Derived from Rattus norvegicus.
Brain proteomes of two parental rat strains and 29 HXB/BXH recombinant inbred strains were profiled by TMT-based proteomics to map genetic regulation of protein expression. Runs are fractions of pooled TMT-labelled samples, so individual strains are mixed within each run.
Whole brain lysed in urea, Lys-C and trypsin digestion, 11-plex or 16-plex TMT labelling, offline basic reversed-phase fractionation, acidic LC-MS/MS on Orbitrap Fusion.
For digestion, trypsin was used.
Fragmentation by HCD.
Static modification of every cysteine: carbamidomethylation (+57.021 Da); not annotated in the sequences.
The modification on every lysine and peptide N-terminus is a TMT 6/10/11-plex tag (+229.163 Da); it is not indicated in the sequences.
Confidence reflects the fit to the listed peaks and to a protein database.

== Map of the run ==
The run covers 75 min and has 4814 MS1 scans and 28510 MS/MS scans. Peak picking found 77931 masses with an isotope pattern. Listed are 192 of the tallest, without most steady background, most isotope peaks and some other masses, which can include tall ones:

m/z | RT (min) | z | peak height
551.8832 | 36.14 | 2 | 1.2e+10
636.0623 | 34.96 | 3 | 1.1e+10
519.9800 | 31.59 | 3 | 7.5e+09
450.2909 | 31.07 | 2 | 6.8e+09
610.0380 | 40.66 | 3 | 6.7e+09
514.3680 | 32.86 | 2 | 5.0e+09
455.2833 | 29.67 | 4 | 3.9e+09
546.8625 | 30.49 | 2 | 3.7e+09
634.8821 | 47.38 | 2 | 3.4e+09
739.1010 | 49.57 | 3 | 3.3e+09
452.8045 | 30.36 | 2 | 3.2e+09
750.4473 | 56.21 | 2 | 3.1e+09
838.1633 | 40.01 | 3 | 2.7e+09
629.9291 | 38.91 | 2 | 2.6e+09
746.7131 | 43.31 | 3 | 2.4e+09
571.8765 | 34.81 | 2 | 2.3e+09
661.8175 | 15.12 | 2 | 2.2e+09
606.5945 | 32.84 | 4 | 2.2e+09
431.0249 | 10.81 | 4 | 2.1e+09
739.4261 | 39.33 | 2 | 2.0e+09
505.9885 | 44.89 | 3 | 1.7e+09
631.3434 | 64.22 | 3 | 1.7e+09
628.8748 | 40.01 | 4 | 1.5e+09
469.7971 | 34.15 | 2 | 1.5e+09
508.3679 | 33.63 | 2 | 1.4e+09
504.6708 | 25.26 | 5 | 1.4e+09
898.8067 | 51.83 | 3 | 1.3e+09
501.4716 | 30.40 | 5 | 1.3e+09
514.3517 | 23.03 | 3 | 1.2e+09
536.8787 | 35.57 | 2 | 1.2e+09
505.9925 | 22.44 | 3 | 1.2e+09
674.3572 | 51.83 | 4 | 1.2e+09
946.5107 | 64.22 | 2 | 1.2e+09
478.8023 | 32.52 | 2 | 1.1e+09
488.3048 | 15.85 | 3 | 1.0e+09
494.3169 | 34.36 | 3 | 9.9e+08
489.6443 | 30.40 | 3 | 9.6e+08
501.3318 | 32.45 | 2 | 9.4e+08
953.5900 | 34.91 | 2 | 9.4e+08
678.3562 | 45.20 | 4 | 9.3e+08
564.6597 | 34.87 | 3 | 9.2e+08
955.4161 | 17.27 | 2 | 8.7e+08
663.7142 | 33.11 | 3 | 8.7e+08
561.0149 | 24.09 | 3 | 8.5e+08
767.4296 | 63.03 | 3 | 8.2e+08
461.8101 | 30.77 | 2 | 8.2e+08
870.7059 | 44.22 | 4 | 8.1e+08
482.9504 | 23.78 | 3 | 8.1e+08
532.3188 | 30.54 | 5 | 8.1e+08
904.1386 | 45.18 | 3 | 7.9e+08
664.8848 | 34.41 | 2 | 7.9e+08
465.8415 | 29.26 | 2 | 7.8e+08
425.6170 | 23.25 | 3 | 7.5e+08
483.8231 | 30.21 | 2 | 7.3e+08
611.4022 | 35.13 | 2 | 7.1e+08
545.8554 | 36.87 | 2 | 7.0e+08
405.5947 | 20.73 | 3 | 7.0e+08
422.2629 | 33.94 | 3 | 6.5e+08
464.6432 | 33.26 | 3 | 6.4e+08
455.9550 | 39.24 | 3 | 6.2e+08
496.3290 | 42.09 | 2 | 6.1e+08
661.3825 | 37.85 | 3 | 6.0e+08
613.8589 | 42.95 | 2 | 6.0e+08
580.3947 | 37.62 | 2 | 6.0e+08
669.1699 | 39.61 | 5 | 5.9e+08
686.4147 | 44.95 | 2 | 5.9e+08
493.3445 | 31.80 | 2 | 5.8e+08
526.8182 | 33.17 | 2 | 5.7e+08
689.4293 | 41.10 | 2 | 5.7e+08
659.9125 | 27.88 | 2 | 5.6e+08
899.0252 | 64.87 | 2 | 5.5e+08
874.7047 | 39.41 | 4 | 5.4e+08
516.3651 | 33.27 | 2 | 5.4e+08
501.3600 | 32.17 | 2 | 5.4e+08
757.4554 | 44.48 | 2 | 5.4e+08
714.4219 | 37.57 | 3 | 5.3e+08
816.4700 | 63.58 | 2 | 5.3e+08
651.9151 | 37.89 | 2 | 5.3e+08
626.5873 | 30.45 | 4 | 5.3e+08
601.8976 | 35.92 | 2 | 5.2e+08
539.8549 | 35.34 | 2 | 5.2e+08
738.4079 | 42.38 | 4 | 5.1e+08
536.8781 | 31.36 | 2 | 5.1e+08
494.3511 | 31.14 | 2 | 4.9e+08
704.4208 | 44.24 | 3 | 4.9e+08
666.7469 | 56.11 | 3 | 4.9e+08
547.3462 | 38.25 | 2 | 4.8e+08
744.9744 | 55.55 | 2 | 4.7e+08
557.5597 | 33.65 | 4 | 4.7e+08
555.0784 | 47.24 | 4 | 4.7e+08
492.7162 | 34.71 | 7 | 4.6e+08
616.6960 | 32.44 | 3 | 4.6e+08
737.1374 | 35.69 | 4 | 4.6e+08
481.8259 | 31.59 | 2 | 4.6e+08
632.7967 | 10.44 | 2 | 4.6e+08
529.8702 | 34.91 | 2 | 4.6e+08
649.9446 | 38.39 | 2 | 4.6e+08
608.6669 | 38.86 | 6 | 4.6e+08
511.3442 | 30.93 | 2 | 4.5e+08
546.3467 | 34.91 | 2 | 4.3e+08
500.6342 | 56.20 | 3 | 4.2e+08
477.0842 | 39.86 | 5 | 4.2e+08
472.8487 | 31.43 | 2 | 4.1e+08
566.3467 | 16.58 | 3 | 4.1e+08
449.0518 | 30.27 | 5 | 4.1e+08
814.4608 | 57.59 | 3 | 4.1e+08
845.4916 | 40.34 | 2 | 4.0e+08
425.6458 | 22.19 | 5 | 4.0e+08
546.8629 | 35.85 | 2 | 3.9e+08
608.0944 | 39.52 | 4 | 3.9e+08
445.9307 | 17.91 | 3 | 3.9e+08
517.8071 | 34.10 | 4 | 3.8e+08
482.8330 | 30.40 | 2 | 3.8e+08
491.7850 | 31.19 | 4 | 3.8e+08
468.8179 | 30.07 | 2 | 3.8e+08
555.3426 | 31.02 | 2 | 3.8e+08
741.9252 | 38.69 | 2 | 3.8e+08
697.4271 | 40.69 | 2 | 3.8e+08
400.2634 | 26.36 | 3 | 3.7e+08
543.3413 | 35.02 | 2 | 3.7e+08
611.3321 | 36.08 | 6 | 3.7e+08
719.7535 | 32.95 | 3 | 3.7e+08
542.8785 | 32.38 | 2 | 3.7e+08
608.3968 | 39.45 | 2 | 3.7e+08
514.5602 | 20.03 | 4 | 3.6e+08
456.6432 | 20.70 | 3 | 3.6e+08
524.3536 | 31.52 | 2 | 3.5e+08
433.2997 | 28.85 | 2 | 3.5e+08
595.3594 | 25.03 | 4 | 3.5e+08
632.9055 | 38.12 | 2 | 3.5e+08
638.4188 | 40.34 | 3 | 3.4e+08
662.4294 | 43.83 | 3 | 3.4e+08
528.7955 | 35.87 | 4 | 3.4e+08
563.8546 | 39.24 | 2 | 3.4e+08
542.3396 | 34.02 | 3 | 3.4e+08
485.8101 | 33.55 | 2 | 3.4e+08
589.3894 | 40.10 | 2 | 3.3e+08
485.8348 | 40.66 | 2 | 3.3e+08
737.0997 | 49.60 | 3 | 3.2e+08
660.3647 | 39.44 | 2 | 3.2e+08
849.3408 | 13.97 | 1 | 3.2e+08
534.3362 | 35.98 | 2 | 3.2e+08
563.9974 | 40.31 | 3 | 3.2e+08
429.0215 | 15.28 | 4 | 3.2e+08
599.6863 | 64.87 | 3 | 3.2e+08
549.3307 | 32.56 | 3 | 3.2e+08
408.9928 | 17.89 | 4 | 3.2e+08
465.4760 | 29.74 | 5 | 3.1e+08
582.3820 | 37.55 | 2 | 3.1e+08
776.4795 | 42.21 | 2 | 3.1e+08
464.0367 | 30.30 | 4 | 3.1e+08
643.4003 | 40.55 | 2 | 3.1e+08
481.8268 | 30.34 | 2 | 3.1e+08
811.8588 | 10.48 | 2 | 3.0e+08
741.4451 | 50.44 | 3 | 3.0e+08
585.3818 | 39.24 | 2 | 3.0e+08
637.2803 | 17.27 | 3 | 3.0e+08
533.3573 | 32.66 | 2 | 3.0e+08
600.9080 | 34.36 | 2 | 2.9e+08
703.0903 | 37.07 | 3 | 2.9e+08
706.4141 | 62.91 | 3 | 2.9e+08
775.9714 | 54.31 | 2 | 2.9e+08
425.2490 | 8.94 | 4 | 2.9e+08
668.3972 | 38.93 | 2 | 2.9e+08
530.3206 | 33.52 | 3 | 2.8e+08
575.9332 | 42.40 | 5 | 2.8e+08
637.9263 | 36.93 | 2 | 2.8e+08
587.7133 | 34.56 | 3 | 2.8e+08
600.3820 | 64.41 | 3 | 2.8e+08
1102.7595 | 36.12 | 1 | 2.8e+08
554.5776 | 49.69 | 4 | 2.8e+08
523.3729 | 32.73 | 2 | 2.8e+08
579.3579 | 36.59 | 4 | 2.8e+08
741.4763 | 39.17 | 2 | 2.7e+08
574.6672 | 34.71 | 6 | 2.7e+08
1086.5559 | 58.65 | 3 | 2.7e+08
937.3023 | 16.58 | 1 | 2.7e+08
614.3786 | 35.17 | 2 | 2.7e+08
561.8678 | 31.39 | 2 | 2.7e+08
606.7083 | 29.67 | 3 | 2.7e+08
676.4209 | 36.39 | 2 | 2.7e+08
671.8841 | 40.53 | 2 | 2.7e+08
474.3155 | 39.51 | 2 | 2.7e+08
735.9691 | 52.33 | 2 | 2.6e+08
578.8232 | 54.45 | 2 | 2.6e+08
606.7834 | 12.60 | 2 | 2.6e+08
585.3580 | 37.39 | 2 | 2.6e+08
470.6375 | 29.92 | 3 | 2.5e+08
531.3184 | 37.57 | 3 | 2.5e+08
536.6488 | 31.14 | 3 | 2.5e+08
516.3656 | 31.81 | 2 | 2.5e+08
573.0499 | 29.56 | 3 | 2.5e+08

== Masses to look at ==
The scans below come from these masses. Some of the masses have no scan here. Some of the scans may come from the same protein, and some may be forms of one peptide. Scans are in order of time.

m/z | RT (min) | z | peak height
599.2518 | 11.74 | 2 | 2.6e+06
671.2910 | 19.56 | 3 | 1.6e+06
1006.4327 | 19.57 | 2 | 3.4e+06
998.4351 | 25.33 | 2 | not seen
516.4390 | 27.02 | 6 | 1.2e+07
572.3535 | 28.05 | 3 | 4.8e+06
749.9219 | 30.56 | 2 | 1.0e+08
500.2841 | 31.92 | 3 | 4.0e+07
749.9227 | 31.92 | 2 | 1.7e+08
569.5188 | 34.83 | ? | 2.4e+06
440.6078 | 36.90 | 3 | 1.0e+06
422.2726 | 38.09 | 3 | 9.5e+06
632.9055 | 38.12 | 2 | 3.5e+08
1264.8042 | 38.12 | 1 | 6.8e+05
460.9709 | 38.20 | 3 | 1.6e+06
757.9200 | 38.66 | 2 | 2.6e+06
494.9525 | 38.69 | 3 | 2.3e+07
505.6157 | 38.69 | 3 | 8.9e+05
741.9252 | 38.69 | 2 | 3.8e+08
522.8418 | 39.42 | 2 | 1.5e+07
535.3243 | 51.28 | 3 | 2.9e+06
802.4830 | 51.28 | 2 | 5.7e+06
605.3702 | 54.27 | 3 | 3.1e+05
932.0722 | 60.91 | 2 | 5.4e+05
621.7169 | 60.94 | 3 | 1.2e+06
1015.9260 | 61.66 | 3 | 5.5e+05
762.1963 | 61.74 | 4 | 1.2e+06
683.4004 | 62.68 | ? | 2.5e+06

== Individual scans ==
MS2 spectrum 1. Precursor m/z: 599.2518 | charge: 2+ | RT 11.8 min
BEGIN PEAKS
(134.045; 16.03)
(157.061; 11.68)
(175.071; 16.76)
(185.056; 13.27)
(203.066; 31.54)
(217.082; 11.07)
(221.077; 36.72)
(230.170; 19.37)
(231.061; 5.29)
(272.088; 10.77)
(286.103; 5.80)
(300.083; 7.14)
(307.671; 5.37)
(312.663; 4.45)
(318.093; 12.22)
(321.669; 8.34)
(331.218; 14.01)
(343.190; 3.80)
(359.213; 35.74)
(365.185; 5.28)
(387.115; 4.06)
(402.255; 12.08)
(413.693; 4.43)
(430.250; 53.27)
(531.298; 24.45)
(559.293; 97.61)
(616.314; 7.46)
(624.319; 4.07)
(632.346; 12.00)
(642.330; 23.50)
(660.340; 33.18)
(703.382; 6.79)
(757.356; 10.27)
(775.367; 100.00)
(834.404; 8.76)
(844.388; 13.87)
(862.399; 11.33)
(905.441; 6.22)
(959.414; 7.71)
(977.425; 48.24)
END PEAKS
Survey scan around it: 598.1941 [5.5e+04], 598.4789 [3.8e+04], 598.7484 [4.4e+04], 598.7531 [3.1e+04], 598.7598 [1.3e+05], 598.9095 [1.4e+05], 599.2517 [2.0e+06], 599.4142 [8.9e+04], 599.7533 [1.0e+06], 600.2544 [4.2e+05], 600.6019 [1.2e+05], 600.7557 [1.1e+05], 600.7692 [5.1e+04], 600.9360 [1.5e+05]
Top hit: EAETDSDSD (prob. 0.99)
Peaks accounted for:
775.367,b5
559.293,b3
430.250,b2
977.425,b7
221.077,y2
359.213,b1
660.340,b4
203.066,y2-18
531.298,a3
642.330,b4-18
230.170,cleaved tag
134.045,y1
331.218,a1
844.388,b6-18
318.093,y3-18
402.255,a2
632.346,a4
862.399,b6
217.082,int TD
757.356,b5-18
834.404,a6
959.414,b7-18

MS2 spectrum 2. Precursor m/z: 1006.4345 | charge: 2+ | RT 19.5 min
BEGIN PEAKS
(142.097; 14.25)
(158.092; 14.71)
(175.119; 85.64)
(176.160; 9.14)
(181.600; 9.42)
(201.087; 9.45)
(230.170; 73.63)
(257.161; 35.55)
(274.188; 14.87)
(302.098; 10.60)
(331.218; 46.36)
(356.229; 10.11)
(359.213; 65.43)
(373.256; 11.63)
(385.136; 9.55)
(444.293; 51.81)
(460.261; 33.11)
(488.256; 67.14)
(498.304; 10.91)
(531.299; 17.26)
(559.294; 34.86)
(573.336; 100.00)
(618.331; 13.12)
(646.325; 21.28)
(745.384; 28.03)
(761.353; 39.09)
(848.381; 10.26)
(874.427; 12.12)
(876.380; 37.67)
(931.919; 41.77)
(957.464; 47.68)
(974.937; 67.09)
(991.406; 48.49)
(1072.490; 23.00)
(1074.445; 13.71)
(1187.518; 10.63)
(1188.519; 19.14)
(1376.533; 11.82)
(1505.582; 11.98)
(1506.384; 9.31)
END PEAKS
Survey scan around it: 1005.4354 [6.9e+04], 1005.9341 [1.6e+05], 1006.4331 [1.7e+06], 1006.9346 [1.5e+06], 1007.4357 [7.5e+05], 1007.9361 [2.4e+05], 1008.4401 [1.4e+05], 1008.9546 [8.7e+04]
Top hit: EEASDDDM[Oxidation]EGDEAVVR (prob. 0.99)
Peaks accounted for:
573.336,y5
175.119,y1
230.170,cleaved tag
488.256,b2
359.213,b1
444.293,y4
991.406,b7
957.464,y9-64
331.218,a1
761.353,b5
876.380,b6
257.161,y2-17
559.294,b3
460.261,a2
745.384,y7
1072.490,y10-64
646.325,b4
531.299,a3
274.188,y2
158.092,y1-17
1074.445,b8-64
618.331,a4
874.427,y8
373.256,y3
1187.518,y11-64
302.098,int EGD
848.381,a6
356.229,y3-17
201.087,int EA

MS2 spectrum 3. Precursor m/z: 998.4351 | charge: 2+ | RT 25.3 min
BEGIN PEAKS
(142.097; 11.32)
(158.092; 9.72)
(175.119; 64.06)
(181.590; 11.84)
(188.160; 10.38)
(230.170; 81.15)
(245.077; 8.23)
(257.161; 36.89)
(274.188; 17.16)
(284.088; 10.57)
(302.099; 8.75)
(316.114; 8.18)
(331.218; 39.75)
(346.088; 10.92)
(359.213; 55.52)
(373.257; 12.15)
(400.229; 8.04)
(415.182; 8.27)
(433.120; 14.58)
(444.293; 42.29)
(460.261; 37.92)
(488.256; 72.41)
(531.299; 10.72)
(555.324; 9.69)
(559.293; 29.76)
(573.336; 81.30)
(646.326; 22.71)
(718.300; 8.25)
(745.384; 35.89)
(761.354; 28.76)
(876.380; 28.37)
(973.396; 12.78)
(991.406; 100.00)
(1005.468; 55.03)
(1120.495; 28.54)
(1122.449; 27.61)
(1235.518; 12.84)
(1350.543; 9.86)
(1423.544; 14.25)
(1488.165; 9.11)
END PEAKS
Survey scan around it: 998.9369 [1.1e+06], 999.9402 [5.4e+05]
Compared with scan 2, this peptide measures about 16.00 Da lighter. Recurring here: that scan's b6, b7, y1, y2, y3, y4, y5 and y7.
Top hit: EEASDDDMEGDEAVVR (prob. 0.99)
Peaks accounted for:
991.406,b7
573.336,y5
230.170,cleaved tag
488.256,b2
175.119,y1
359.213,b1
1005.468,y9
444.293,y4
331.218,a1
460.261,a2
257.161,y2-17
745.384,y7
559.293,b3
761.354,b5
1120.495,y10
876.380,b6
1122.449,b8
646.326,b4
274.188,y2
433.120,int SDDD
1423.544,b11
1235.518,y11
973.396,b7-18
373.257,y3
346.088,int DDD
531.299,a3
284.088,int EGD-18
1350.543,y12
158.092,y1-17
555.324,y5-18
302.099,int EGD
415.182,int DEAV
245.077,int DE
316.114,int DEA

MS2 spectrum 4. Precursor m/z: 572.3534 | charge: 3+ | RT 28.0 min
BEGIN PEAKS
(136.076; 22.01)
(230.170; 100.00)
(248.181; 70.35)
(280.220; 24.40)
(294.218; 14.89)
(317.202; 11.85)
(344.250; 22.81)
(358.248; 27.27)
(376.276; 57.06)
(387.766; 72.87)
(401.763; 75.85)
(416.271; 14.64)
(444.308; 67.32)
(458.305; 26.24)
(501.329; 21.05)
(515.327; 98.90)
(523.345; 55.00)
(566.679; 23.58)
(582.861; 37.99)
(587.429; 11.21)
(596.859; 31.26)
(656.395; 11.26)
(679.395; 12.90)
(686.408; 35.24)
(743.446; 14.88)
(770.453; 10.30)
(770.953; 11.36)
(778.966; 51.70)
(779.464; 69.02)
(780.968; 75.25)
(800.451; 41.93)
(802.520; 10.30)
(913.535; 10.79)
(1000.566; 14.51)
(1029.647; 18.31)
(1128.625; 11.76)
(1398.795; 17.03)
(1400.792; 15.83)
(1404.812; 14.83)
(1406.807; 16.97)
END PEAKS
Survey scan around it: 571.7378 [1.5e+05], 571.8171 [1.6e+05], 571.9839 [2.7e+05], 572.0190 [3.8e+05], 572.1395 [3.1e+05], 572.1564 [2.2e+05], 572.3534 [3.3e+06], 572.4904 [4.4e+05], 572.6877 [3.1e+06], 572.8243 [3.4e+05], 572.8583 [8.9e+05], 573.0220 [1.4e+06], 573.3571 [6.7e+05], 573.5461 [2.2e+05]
Top hit: KQSINYFK (prob. 0.99)
Peaks accounted for:
230.170,cleaved tag
515.327,b5^2
401.763,b3^2
376.276,y1
523.345,y2
800.451,y4
686.408,y3
596.859,b6^2
358.248,b2^2
458.305,b4^2
566.679,prec-17^3
136.076,immonium Y
1029.647,b5
294.218,b1^2
1000.566,y6
1128.625,y7
587.429,b1
913.535,y5
802.520,b3

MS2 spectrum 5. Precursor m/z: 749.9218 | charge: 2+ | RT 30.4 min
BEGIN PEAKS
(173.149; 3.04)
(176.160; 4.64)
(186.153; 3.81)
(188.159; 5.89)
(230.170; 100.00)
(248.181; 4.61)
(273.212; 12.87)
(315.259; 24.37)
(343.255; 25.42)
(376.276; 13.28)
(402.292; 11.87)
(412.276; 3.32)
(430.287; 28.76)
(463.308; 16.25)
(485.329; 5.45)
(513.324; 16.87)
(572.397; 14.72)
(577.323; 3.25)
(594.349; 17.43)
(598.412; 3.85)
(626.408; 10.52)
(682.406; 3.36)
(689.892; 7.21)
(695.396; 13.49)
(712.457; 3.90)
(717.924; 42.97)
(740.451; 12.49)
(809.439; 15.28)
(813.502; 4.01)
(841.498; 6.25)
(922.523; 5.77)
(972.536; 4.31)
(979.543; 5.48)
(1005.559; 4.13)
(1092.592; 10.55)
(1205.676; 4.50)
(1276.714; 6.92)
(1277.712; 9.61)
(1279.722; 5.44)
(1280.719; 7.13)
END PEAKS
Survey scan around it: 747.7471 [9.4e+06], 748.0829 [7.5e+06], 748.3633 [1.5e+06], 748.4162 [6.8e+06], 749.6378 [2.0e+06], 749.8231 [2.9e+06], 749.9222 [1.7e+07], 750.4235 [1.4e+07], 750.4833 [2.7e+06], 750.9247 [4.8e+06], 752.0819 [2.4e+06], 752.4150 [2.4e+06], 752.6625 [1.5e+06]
Top hit: LSM[Oxidation]INTMSK (prob. 0.99)
Peaks accounted for:
230.170,cleaved tag
717.924,prec-64^2
430.287,b2
343.255,b1
315.259,a1
594.349,y3
513.324,b3-64
463.308,y2
809.439,y5
695.396,y4
376.276,y1
740.451,b5-64
402.292,a2
1092.592,y8-64
626.408,b4-64
841.498,b6-64
922.523,y6
972.536,b7-64
1005.559,y7-64
412.276,b2-18
577.323,b3

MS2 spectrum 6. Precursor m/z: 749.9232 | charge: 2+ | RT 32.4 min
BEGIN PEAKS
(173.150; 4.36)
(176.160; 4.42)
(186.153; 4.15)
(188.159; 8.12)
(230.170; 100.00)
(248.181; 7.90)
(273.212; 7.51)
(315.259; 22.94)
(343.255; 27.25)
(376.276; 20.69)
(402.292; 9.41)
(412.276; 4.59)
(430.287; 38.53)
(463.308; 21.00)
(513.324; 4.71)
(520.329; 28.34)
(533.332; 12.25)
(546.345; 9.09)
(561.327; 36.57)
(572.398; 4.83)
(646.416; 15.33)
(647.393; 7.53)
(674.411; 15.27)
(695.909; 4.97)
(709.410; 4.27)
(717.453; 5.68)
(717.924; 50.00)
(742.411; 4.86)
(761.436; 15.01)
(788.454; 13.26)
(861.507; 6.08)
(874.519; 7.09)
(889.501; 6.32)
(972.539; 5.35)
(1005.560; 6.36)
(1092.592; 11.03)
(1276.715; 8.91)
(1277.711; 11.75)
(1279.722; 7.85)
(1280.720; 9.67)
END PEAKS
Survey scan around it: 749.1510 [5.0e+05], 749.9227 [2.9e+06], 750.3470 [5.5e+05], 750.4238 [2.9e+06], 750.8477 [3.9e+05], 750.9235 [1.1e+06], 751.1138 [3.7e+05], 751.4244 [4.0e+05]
The same precursor as scan 5, but 2 min later. A modification may sit on another residue here, which would move the fragments between the two sites. Recurring here: scan 5's b1, b2, y1 and y2.
Top hit: LSMINTM[Oxidation]SK (prob. 0.99)
Peaks accounted for:
230.170,cleaved tag
717.924,prec-64^2
430.287,b2
561.327,b3
343.255,b1
315.259,a1
463.308,y2
376.276,y1
646.416,a4
674.411,b4
761.436,y5-64
788.454,b5
533.332,a3
1092.592,y8-64
402.292,a2
546.345,y3-64
647.393,y4-64
874.519,y6-64
1005.560,y7-64
889.501,b6
861.507,a6
972.539,b7-64
412.276,b2-18

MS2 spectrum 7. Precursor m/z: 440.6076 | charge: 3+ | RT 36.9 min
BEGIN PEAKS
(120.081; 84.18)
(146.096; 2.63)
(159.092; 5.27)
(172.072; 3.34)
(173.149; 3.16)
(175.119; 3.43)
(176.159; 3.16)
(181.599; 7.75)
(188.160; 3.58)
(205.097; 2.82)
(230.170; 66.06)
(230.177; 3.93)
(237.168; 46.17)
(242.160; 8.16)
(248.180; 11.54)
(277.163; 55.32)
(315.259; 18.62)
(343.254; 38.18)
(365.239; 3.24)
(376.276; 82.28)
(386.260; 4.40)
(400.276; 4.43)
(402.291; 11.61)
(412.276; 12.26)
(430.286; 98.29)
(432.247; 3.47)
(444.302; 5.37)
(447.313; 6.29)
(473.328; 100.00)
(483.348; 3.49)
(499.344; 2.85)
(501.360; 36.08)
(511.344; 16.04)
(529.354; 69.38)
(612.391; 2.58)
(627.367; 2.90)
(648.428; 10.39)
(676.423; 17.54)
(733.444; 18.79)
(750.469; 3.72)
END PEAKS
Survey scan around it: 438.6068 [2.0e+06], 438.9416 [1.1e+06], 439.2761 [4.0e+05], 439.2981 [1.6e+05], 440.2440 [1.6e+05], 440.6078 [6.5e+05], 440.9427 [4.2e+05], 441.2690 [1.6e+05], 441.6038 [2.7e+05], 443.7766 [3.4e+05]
Top hit: LSVFGNPK (prob. 0.99)
Peaks accounted for:
473.328,y2
430.286,b2
120.081,immonium F
376.276,y1
529.354,b3
230.170,cleaved tag
237.168,y2^2
343.254,b1
501.360,a3
733.444,b5
315.259,a1
676.423,b4
511.344,b3-18
412.276,b2-18
402.291,a2
648.428,a4
172.072,int GN
627.367,y4-17
205.097,int FG

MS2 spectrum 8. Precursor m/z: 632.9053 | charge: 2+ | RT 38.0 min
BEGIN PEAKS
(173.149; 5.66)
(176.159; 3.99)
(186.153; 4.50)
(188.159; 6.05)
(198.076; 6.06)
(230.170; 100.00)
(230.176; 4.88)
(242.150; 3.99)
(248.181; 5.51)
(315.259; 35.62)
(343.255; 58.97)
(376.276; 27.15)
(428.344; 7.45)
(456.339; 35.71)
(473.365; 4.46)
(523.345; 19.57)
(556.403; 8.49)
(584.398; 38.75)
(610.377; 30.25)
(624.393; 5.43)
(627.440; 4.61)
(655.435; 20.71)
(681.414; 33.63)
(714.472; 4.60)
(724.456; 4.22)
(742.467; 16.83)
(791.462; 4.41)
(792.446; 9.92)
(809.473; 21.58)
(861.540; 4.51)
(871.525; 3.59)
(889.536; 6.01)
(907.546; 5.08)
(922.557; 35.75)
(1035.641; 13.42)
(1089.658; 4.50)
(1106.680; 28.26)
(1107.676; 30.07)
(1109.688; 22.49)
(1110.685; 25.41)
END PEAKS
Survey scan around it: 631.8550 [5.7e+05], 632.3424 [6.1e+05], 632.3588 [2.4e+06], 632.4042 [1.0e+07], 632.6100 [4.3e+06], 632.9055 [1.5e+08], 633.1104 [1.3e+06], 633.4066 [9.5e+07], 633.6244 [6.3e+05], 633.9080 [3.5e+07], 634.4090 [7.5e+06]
Top hit: LLQASFK (prob. 0.99)
Peaks accounted for:
230.170,cleaved tag
343.255,b1
584.398,b3
922.557,y6
456.339,b2
315.259,a1
681.414,y4
610.377,y3
376.276,y1
809.473,y5
655.435,b4
523.345,y2
742.467,b5
792.446,y5-17
556.403,a3
428.344,a2
889.536,b6
624.393,prec-17^2
627.440,a4
714.472,a5
861.540,a6
791.462,y5-18
724.456,b5-18
242.150,int LQ
871.525,b6-18

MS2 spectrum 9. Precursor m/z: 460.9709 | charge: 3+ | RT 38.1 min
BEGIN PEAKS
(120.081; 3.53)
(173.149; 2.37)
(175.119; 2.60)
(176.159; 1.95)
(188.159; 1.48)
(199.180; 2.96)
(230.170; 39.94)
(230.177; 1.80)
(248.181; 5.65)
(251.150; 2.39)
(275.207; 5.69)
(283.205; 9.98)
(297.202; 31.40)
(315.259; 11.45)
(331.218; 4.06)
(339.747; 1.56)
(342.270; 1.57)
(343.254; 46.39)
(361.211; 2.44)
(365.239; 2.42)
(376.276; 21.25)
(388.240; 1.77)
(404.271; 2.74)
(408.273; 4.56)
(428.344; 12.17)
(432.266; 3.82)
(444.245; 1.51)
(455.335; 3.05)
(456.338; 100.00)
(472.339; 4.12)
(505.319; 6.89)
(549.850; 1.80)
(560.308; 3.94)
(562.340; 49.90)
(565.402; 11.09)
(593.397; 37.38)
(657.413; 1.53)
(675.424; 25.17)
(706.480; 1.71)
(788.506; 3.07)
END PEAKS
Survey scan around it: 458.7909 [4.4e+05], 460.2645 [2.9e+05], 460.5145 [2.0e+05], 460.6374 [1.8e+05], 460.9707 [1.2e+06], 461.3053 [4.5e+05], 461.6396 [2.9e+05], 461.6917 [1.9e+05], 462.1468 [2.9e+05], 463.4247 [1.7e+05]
Top hit: LIHLLGEK (prob. 0.99)
Peaks accounted for:
456.338,b2
562.340,y3
343.254,b1
230.170,cleaved tag
593.397,b3
297.202,b3^2
675.424,y4
376.276,y1
428.344,a2
315.259,a1
565.402,a3
505.319,y2
788.506,y5
251.150,int IH
706.480,b4
657.413,y4-18

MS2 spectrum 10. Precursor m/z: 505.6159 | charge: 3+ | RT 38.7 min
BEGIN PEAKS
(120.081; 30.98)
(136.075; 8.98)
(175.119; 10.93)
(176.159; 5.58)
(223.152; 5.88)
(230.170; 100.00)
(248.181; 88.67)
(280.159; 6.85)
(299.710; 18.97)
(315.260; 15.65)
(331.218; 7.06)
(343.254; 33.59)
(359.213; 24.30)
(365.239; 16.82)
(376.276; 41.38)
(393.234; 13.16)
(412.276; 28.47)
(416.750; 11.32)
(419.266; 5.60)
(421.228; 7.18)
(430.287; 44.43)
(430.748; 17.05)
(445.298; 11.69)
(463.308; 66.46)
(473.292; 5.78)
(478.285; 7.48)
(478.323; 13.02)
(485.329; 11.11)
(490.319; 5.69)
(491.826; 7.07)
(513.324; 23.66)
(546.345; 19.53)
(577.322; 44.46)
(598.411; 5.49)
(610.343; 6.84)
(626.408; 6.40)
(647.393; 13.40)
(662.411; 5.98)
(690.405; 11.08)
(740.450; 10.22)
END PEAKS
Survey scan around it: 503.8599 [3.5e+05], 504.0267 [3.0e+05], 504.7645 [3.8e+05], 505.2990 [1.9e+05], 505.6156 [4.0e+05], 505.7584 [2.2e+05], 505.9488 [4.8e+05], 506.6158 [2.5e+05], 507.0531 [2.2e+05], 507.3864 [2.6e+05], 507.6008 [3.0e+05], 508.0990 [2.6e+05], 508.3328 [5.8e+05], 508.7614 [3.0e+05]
Against scan 6, the neutral mass is about 15.99 Da heavier. The peaks in common include scan 6's b1, b2, y1 and y2. Moved by the same mass: that scan's b3 to 577.322, b4 to 690.405.
Top hit: LSM[Oxidation]INTM[Oxidation]SK (prob. 0.99)
Peaks accounted for:
230.170,cleaved tag
463.308,y2
577.322,b3
430.287,b2
376.276,y1
343.254,b1
412.276,b2-18
513.324,b3-64
546.345,y3-64
315.260,a1
647.393,y4-64
445.298,y2-18
690.405,b4
740.450,b5-64
610.343,y3
626.408,b4-64
662.411,a4
223.152,y2-18^2

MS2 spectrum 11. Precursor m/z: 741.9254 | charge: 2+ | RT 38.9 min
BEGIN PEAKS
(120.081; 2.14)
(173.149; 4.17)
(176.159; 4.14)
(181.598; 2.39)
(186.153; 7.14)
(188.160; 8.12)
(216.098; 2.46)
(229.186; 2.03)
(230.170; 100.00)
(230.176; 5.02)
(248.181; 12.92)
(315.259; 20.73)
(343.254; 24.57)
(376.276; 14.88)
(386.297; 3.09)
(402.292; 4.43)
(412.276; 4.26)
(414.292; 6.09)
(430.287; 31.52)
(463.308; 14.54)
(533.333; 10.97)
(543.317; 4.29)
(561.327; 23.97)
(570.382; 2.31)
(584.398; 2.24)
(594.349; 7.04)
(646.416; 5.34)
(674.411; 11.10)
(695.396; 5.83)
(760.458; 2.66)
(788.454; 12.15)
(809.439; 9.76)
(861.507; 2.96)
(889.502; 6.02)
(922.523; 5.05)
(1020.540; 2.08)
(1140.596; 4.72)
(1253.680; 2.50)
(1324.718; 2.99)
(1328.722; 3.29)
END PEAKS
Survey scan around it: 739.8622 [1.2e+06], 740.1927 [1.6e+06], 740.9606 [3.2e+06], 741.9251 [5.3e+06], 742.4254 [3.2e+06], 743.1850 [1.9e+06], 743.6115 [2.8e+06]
Compared with scan 5, this peptide measures about 15.99 Da lighter. Recurring here: that scan's b1, b2, y1, y2, y3, y4, y5 and y6. Shifted by that mass: that scan's b3 to 561.327.
Top hit: LSMINTMSK (prob. 0.99)
Peaks accounted for:
230.170,cleaved tag
430.287,b2
343.254,b1
561.327,b3
315.259,a1
376.276,y1
463.308,y2
788.454,b5
674.411,b4
533.333,a3
809.439,y5
594.349,y3
889.502,b6
695.396,y4
646.416,a4
922.523,y6
1140.596,y8
402.292,a2
543.317,b3-18
412.276,b2-18
861.507,a6
760.458,a5
216.098,int NT
1020.540,b7

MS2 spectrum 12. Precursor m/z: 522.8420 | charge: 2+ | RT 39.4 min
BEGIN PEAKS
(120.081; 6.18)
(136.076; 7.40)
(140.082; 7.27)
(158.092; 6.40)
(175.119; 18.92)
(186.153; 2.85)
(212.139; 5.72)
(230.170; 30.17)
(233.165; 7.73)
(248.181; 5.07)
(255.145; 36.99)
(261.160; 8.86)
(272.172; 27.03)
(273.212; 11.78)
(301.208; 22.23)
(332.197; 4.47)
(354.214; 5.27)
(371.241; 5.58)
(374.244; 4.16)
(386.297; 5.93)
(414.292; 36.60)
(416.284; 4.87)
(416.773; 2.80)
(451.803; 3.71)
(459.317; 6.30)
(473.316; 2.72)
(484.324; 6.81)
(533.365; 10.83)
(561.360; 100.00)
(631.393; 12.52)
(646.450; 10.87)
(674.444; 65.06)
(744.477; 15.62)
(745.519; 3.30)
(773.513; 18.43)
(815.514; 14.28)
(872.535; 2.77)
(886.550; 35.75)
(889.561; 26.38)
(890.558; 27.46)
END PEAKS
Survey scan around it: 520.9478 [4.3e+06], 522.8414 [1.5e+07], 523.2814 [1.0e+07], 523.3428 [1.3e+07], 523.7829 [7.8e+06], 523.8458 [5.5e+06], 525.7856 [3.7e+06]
Top hit: ALFIVPR (prob. 0.50); or AIFLVPR (prob. 0.50)
Mass alone cannot separate the I and L versions.
Peaks accounted for under the best match:
561.360,b3
674.444,b4
255.145,y2-17
414.292,b2
230.170,cleaved tag
272.172,y2
301.208,b1
175.119,y1
773.513,b5
744.477,y6
631.393,y5
273.212,a1
646.450,a4
533.365,a3
261.160,int LF
233.165,int LF-28
484.324,y4
158.092,y1-17
120.081,immonium F
386.297,a2
371.241,y3
354.214,y3-17
374.244,int LFI
745.519,a5
473.316,int LFIV

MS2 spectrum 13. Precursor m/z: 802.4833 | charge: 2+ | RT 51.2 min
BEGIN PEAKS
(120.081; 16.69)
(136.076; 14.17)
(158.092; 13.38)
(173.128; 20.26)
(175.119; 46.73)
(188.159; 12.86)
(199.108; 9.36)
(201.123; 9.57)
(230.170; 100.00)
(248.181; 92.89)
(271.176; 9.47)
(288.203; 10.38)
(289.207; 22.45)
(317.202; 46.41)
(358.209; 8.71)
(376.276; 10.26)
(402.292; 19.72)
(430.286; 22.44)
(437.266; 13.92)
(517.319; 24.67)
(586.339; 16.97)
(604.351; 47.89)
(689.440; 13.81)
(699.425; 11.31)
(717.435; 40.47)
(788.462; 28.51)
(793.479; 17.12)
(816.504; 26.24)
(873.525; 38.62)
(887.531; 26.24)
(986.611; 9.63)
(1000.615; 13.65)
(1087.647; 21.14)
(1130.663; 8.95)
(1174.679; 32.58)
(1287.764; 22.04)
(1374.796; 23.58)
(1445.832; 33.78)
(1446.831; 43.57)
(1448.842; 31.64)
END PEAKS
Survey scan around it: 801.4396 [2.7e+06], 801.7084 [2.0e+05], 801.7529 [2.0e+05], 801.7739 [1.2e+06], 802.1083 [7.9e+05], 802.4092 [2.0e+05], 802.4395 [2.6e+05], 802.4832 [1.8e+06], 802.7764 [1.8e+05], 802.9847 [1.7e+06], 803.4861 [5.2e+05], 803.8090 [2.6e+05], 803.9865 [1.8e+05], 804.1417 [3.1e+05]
Top hit: SLSSIVGLSGVSLR (prob. 0.99)
Peaks accounted for:
230.170,cleaved tag
604.351,b4
175.119,y1
317.202,b1
717.435,b5
873.525,b7
1174.679,y12
788.462,y8
816.504,b6
887.531,y9
517.319,b3
289.207,a1
430.286,b2
1287.764,y13
1087.647,y11
173.128,int LS-28
402.292,a2
793.479,prec-18^2
586.339,b4-18
689.440,a5
1000.615,y10
158.092,y1-17
699.425,b5-18
288.203,y2
986.611,b8
201.123,int LS
271.176,y2-17
1130.663,b10
358.209,y3-17

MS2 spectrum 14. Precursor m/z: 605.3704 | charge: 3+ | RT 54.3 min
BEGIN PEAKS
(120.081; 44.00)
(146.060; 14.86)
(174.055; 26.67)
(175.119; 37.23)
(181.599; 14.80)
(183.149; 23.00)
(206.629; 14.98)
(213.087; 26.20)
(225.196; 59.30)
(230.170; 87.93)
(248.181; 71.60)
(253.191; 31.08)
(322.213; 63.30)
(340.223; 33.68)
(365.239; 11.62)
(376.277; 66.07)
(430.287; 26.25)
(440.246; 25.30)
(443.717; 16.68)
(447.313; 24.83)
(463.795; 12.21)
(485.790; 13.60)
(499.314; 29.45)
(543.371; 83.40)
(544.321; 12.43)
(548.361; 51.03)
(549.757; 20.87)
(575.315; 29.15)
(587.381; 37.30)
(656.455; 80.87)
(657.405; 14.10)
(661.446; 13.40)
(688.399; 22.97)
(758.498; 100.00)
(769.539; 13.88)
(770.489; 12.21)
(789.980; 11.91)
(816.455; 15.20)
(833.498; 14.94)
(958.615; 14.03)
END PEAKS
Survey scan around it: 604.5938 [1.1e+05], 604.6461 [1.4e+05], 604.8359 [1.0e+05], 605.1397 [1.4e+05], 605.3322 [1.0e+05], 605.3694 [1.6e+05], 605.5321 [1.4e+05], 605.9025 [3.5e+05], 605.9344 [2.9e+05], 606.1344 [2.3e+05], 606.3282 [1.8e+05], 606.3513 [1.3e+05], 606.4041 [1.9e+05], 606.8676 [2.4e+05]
Top hit: TVLLITQQLSLAER (prob. 0.99)
Peaks accounted for:
230.170,cleaved tag
543.371,b3
656.455,b4
175.119,y1
575.315,y5
430.287,b2
688.399,y6
816.455,y7
769.539,b5

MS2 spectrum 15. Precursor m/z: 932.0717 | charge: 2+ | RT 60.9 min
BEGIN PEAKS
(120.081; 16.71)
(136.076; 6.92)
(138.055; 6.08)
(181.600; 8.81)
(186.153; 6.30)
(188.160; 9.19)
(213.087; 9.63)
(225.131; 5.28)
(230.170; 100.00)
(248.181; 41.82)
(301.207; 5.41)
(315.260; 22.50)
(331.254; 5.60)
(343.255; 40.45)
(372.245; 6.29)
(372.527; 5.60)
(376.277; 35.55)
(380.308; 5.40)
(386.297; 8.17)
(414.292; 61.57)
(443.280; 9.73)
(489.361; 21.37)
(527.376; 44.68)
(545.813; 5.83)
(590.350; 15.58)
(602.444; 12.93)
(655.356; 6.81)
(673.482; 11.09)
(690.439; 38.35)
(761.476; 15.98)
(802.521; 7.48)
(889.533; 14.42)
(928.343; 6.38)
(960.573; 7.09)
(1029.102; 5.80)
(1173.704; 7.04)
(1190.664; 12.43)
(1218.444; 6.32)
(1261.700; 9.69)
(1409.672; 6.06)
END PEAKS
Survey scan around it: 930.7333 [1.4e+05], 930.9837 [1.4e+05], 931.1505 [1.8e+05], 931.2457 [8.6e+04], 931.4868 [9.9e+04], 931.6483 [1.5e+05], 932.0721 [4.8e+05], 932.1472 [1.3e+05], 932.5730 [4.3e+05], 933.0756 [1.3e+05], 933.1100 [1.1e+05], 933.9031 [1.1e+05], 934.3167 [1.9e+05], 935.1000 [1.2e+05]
Top hit: LALYAQATEALLK (prob. 0.99)
Peaks accounted for:
230.170,cleaved tag
414.292,b2
527.376,b3
343.255,b1
690.439,b4
376.277,y1
315.260,a1
489.361,y2
761.476,b5
889.533,b6
602.444,y3
1190.664,b9
673.482,y4
443.280,y6-18^2
1261.700,b10
386.297,a2
802.521,y5
960.573,b7
1173.704,y9
136.076,immonium Y

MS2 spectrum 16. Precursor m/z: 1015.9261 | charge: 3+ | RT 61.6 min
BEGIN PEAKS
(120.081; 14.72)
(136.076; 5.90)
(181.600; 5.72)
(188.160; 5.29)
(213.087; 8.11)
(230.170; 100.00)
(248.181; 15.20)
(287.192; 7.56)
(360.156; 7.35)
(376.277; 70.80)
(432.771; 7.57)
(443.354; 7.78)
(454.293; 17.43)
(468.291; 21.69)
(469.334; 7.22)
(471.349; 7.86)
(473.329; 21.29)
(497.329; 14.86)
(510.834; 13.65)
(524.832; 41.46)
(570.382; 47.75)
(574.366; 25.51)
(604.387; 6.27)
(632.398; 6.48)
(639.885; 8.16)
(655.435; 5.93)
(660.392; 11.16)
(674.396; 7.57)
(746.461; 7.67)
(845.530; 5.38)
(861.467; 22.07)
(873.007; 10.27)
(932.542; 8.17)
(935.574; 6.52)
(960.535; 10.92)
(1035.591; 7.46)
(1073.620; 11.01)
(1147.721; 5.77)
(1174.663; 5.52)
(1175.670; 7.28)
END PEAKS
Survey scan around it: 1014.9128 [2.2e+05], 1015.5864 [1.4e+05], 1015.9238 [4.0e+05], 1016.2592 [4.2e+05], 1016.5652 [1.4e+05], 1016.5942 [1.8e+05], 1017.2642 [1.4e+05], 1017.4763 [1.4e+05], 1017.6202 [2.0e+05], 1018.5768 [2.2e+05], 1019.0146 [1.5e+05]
Top hit: GPLYSNVLTPDKIPDFFIPPK (prob. 0.99)
Peaks accounted for:
230.170,cleaved tag
376.277,y1
570.382,y3
861.467,b6
473.329,y2
497.329,b3
120.081,immonium F
660.392,b4
1073.620,b8
960.535,b7
932.542,a7
287.192,b1
360.156,int PDF
1175.670,b9 M+1
469.334,a3
632.398,a4
136.076,immonium Y
1174.663,b9

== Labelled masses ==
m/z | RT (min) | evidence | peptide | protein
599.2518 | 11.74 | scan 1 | EAETDSDSD | Snrnp200
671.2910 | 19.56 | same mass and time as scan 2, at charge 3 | EEASDDDM[Oxidation]EGDEAVVR | Snrnp200
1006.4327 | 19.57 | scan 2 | EEASDDDM[Oxidation]EGDEAVVR | Snrnp200
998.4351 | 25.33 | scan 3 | EEASDDDMEGDEAVVR | Snrnp200
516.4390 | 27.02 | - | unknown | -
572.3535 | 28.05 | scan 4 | KQSINYFK | Vps50
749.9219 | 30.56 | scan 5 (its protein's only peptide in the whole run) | LSM[Oxidation]INTMSK | Sh3gl2 (rests on one peptide)
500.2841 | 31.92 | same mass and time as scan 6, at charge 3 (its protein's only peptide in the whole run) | LSMINTM[Oxidation]SK | Sh3gl2 (rests on one peptide)
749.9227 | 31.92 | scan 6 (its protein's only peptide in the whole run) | LSMINTM[Oxidation]SK | Sh3gl2 (rests on one peptide)
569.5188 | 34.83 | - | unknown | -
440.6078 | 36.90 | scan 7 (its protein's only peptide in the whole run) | LSVFGNPK | Magee1 (rests on one peptide)
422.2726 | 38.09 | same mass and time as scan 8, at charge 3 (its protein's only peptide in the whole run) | LLQASFK | Mapre2 (rests on one peptide)
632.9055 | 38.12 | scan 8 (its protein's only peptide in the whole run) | LLQASFK | Mapre2 (rests on one peptide)
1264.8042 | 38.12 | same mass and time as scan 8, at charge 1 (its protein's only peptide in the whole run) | LLQASFK | Mapre2 (rests on one peptide)
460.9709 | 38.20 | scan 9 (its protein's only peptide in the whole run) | LIHLLGEK | Pnpla7 (rests on one peptide)
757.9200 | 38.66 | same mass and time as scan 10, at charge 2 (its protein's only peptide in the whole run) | LSM[Oxidation]INTM[Oxidation]SK | Sh3gl2 (rests on one peptide)
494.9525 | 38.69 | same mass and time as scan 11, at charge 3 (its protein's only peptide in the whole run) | LSMINTMSK | Sh3gl2 (rests on one peptide)
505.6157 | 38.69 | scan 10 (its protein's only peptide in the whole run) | LSM[Oxidation]INTM[Oxidation]SK | Sh3gl2 (rests on one peptide)
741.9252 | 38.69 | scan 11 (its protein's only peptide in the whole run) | LSMINTMSK | Sh3gl2 (rests on one peptide)
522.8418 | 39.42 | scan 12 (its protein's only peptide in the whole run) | ALFIVPR (I or L uncertain) | Upf2 (rests on one peptide)
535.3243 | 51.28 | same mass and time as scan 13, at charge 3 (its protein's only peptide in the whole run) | SLSSIVGLSGVSLR | Kcnc3 (rests on one peptide)
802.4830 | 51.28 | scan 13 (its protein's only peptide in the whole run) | SLSSIVGLSGVSLR | Kcnc3 (rests on one peptide)
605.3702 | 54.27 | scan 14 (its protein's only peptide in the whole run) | TVLLITQQLSLAER | Tap1 (rests on one peptide)
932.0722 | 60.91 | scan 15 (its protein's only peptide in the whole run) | LALYAQATEALLK | Ears2 (rests on one peptide)
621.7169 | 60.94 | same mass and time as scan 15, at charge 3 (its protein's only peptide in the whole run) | LALYAQATEALLK | Ears2 (rests on one peptide)
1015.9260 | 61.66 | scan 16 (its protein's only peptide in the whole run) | GPLYSNVLTPDKIPDFFIPPK | C2cd4c (rests on one peptide)
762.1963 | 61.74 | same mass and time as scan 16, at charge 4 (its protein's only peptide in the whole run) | GPLYSNVLTPDKIPDFFIPPK | C2cd4c (rests on one peptide)
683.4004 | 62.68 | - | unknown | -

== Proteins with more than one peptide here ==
- Scans 1, 2 and 3: 2 peptides of U5 small nuclear ribonucleoprotein 200 kDa helicase (Snrnp200, F1LNJ2). These scans cover residues 222-237 and 2131-2139 of its 2139 residues.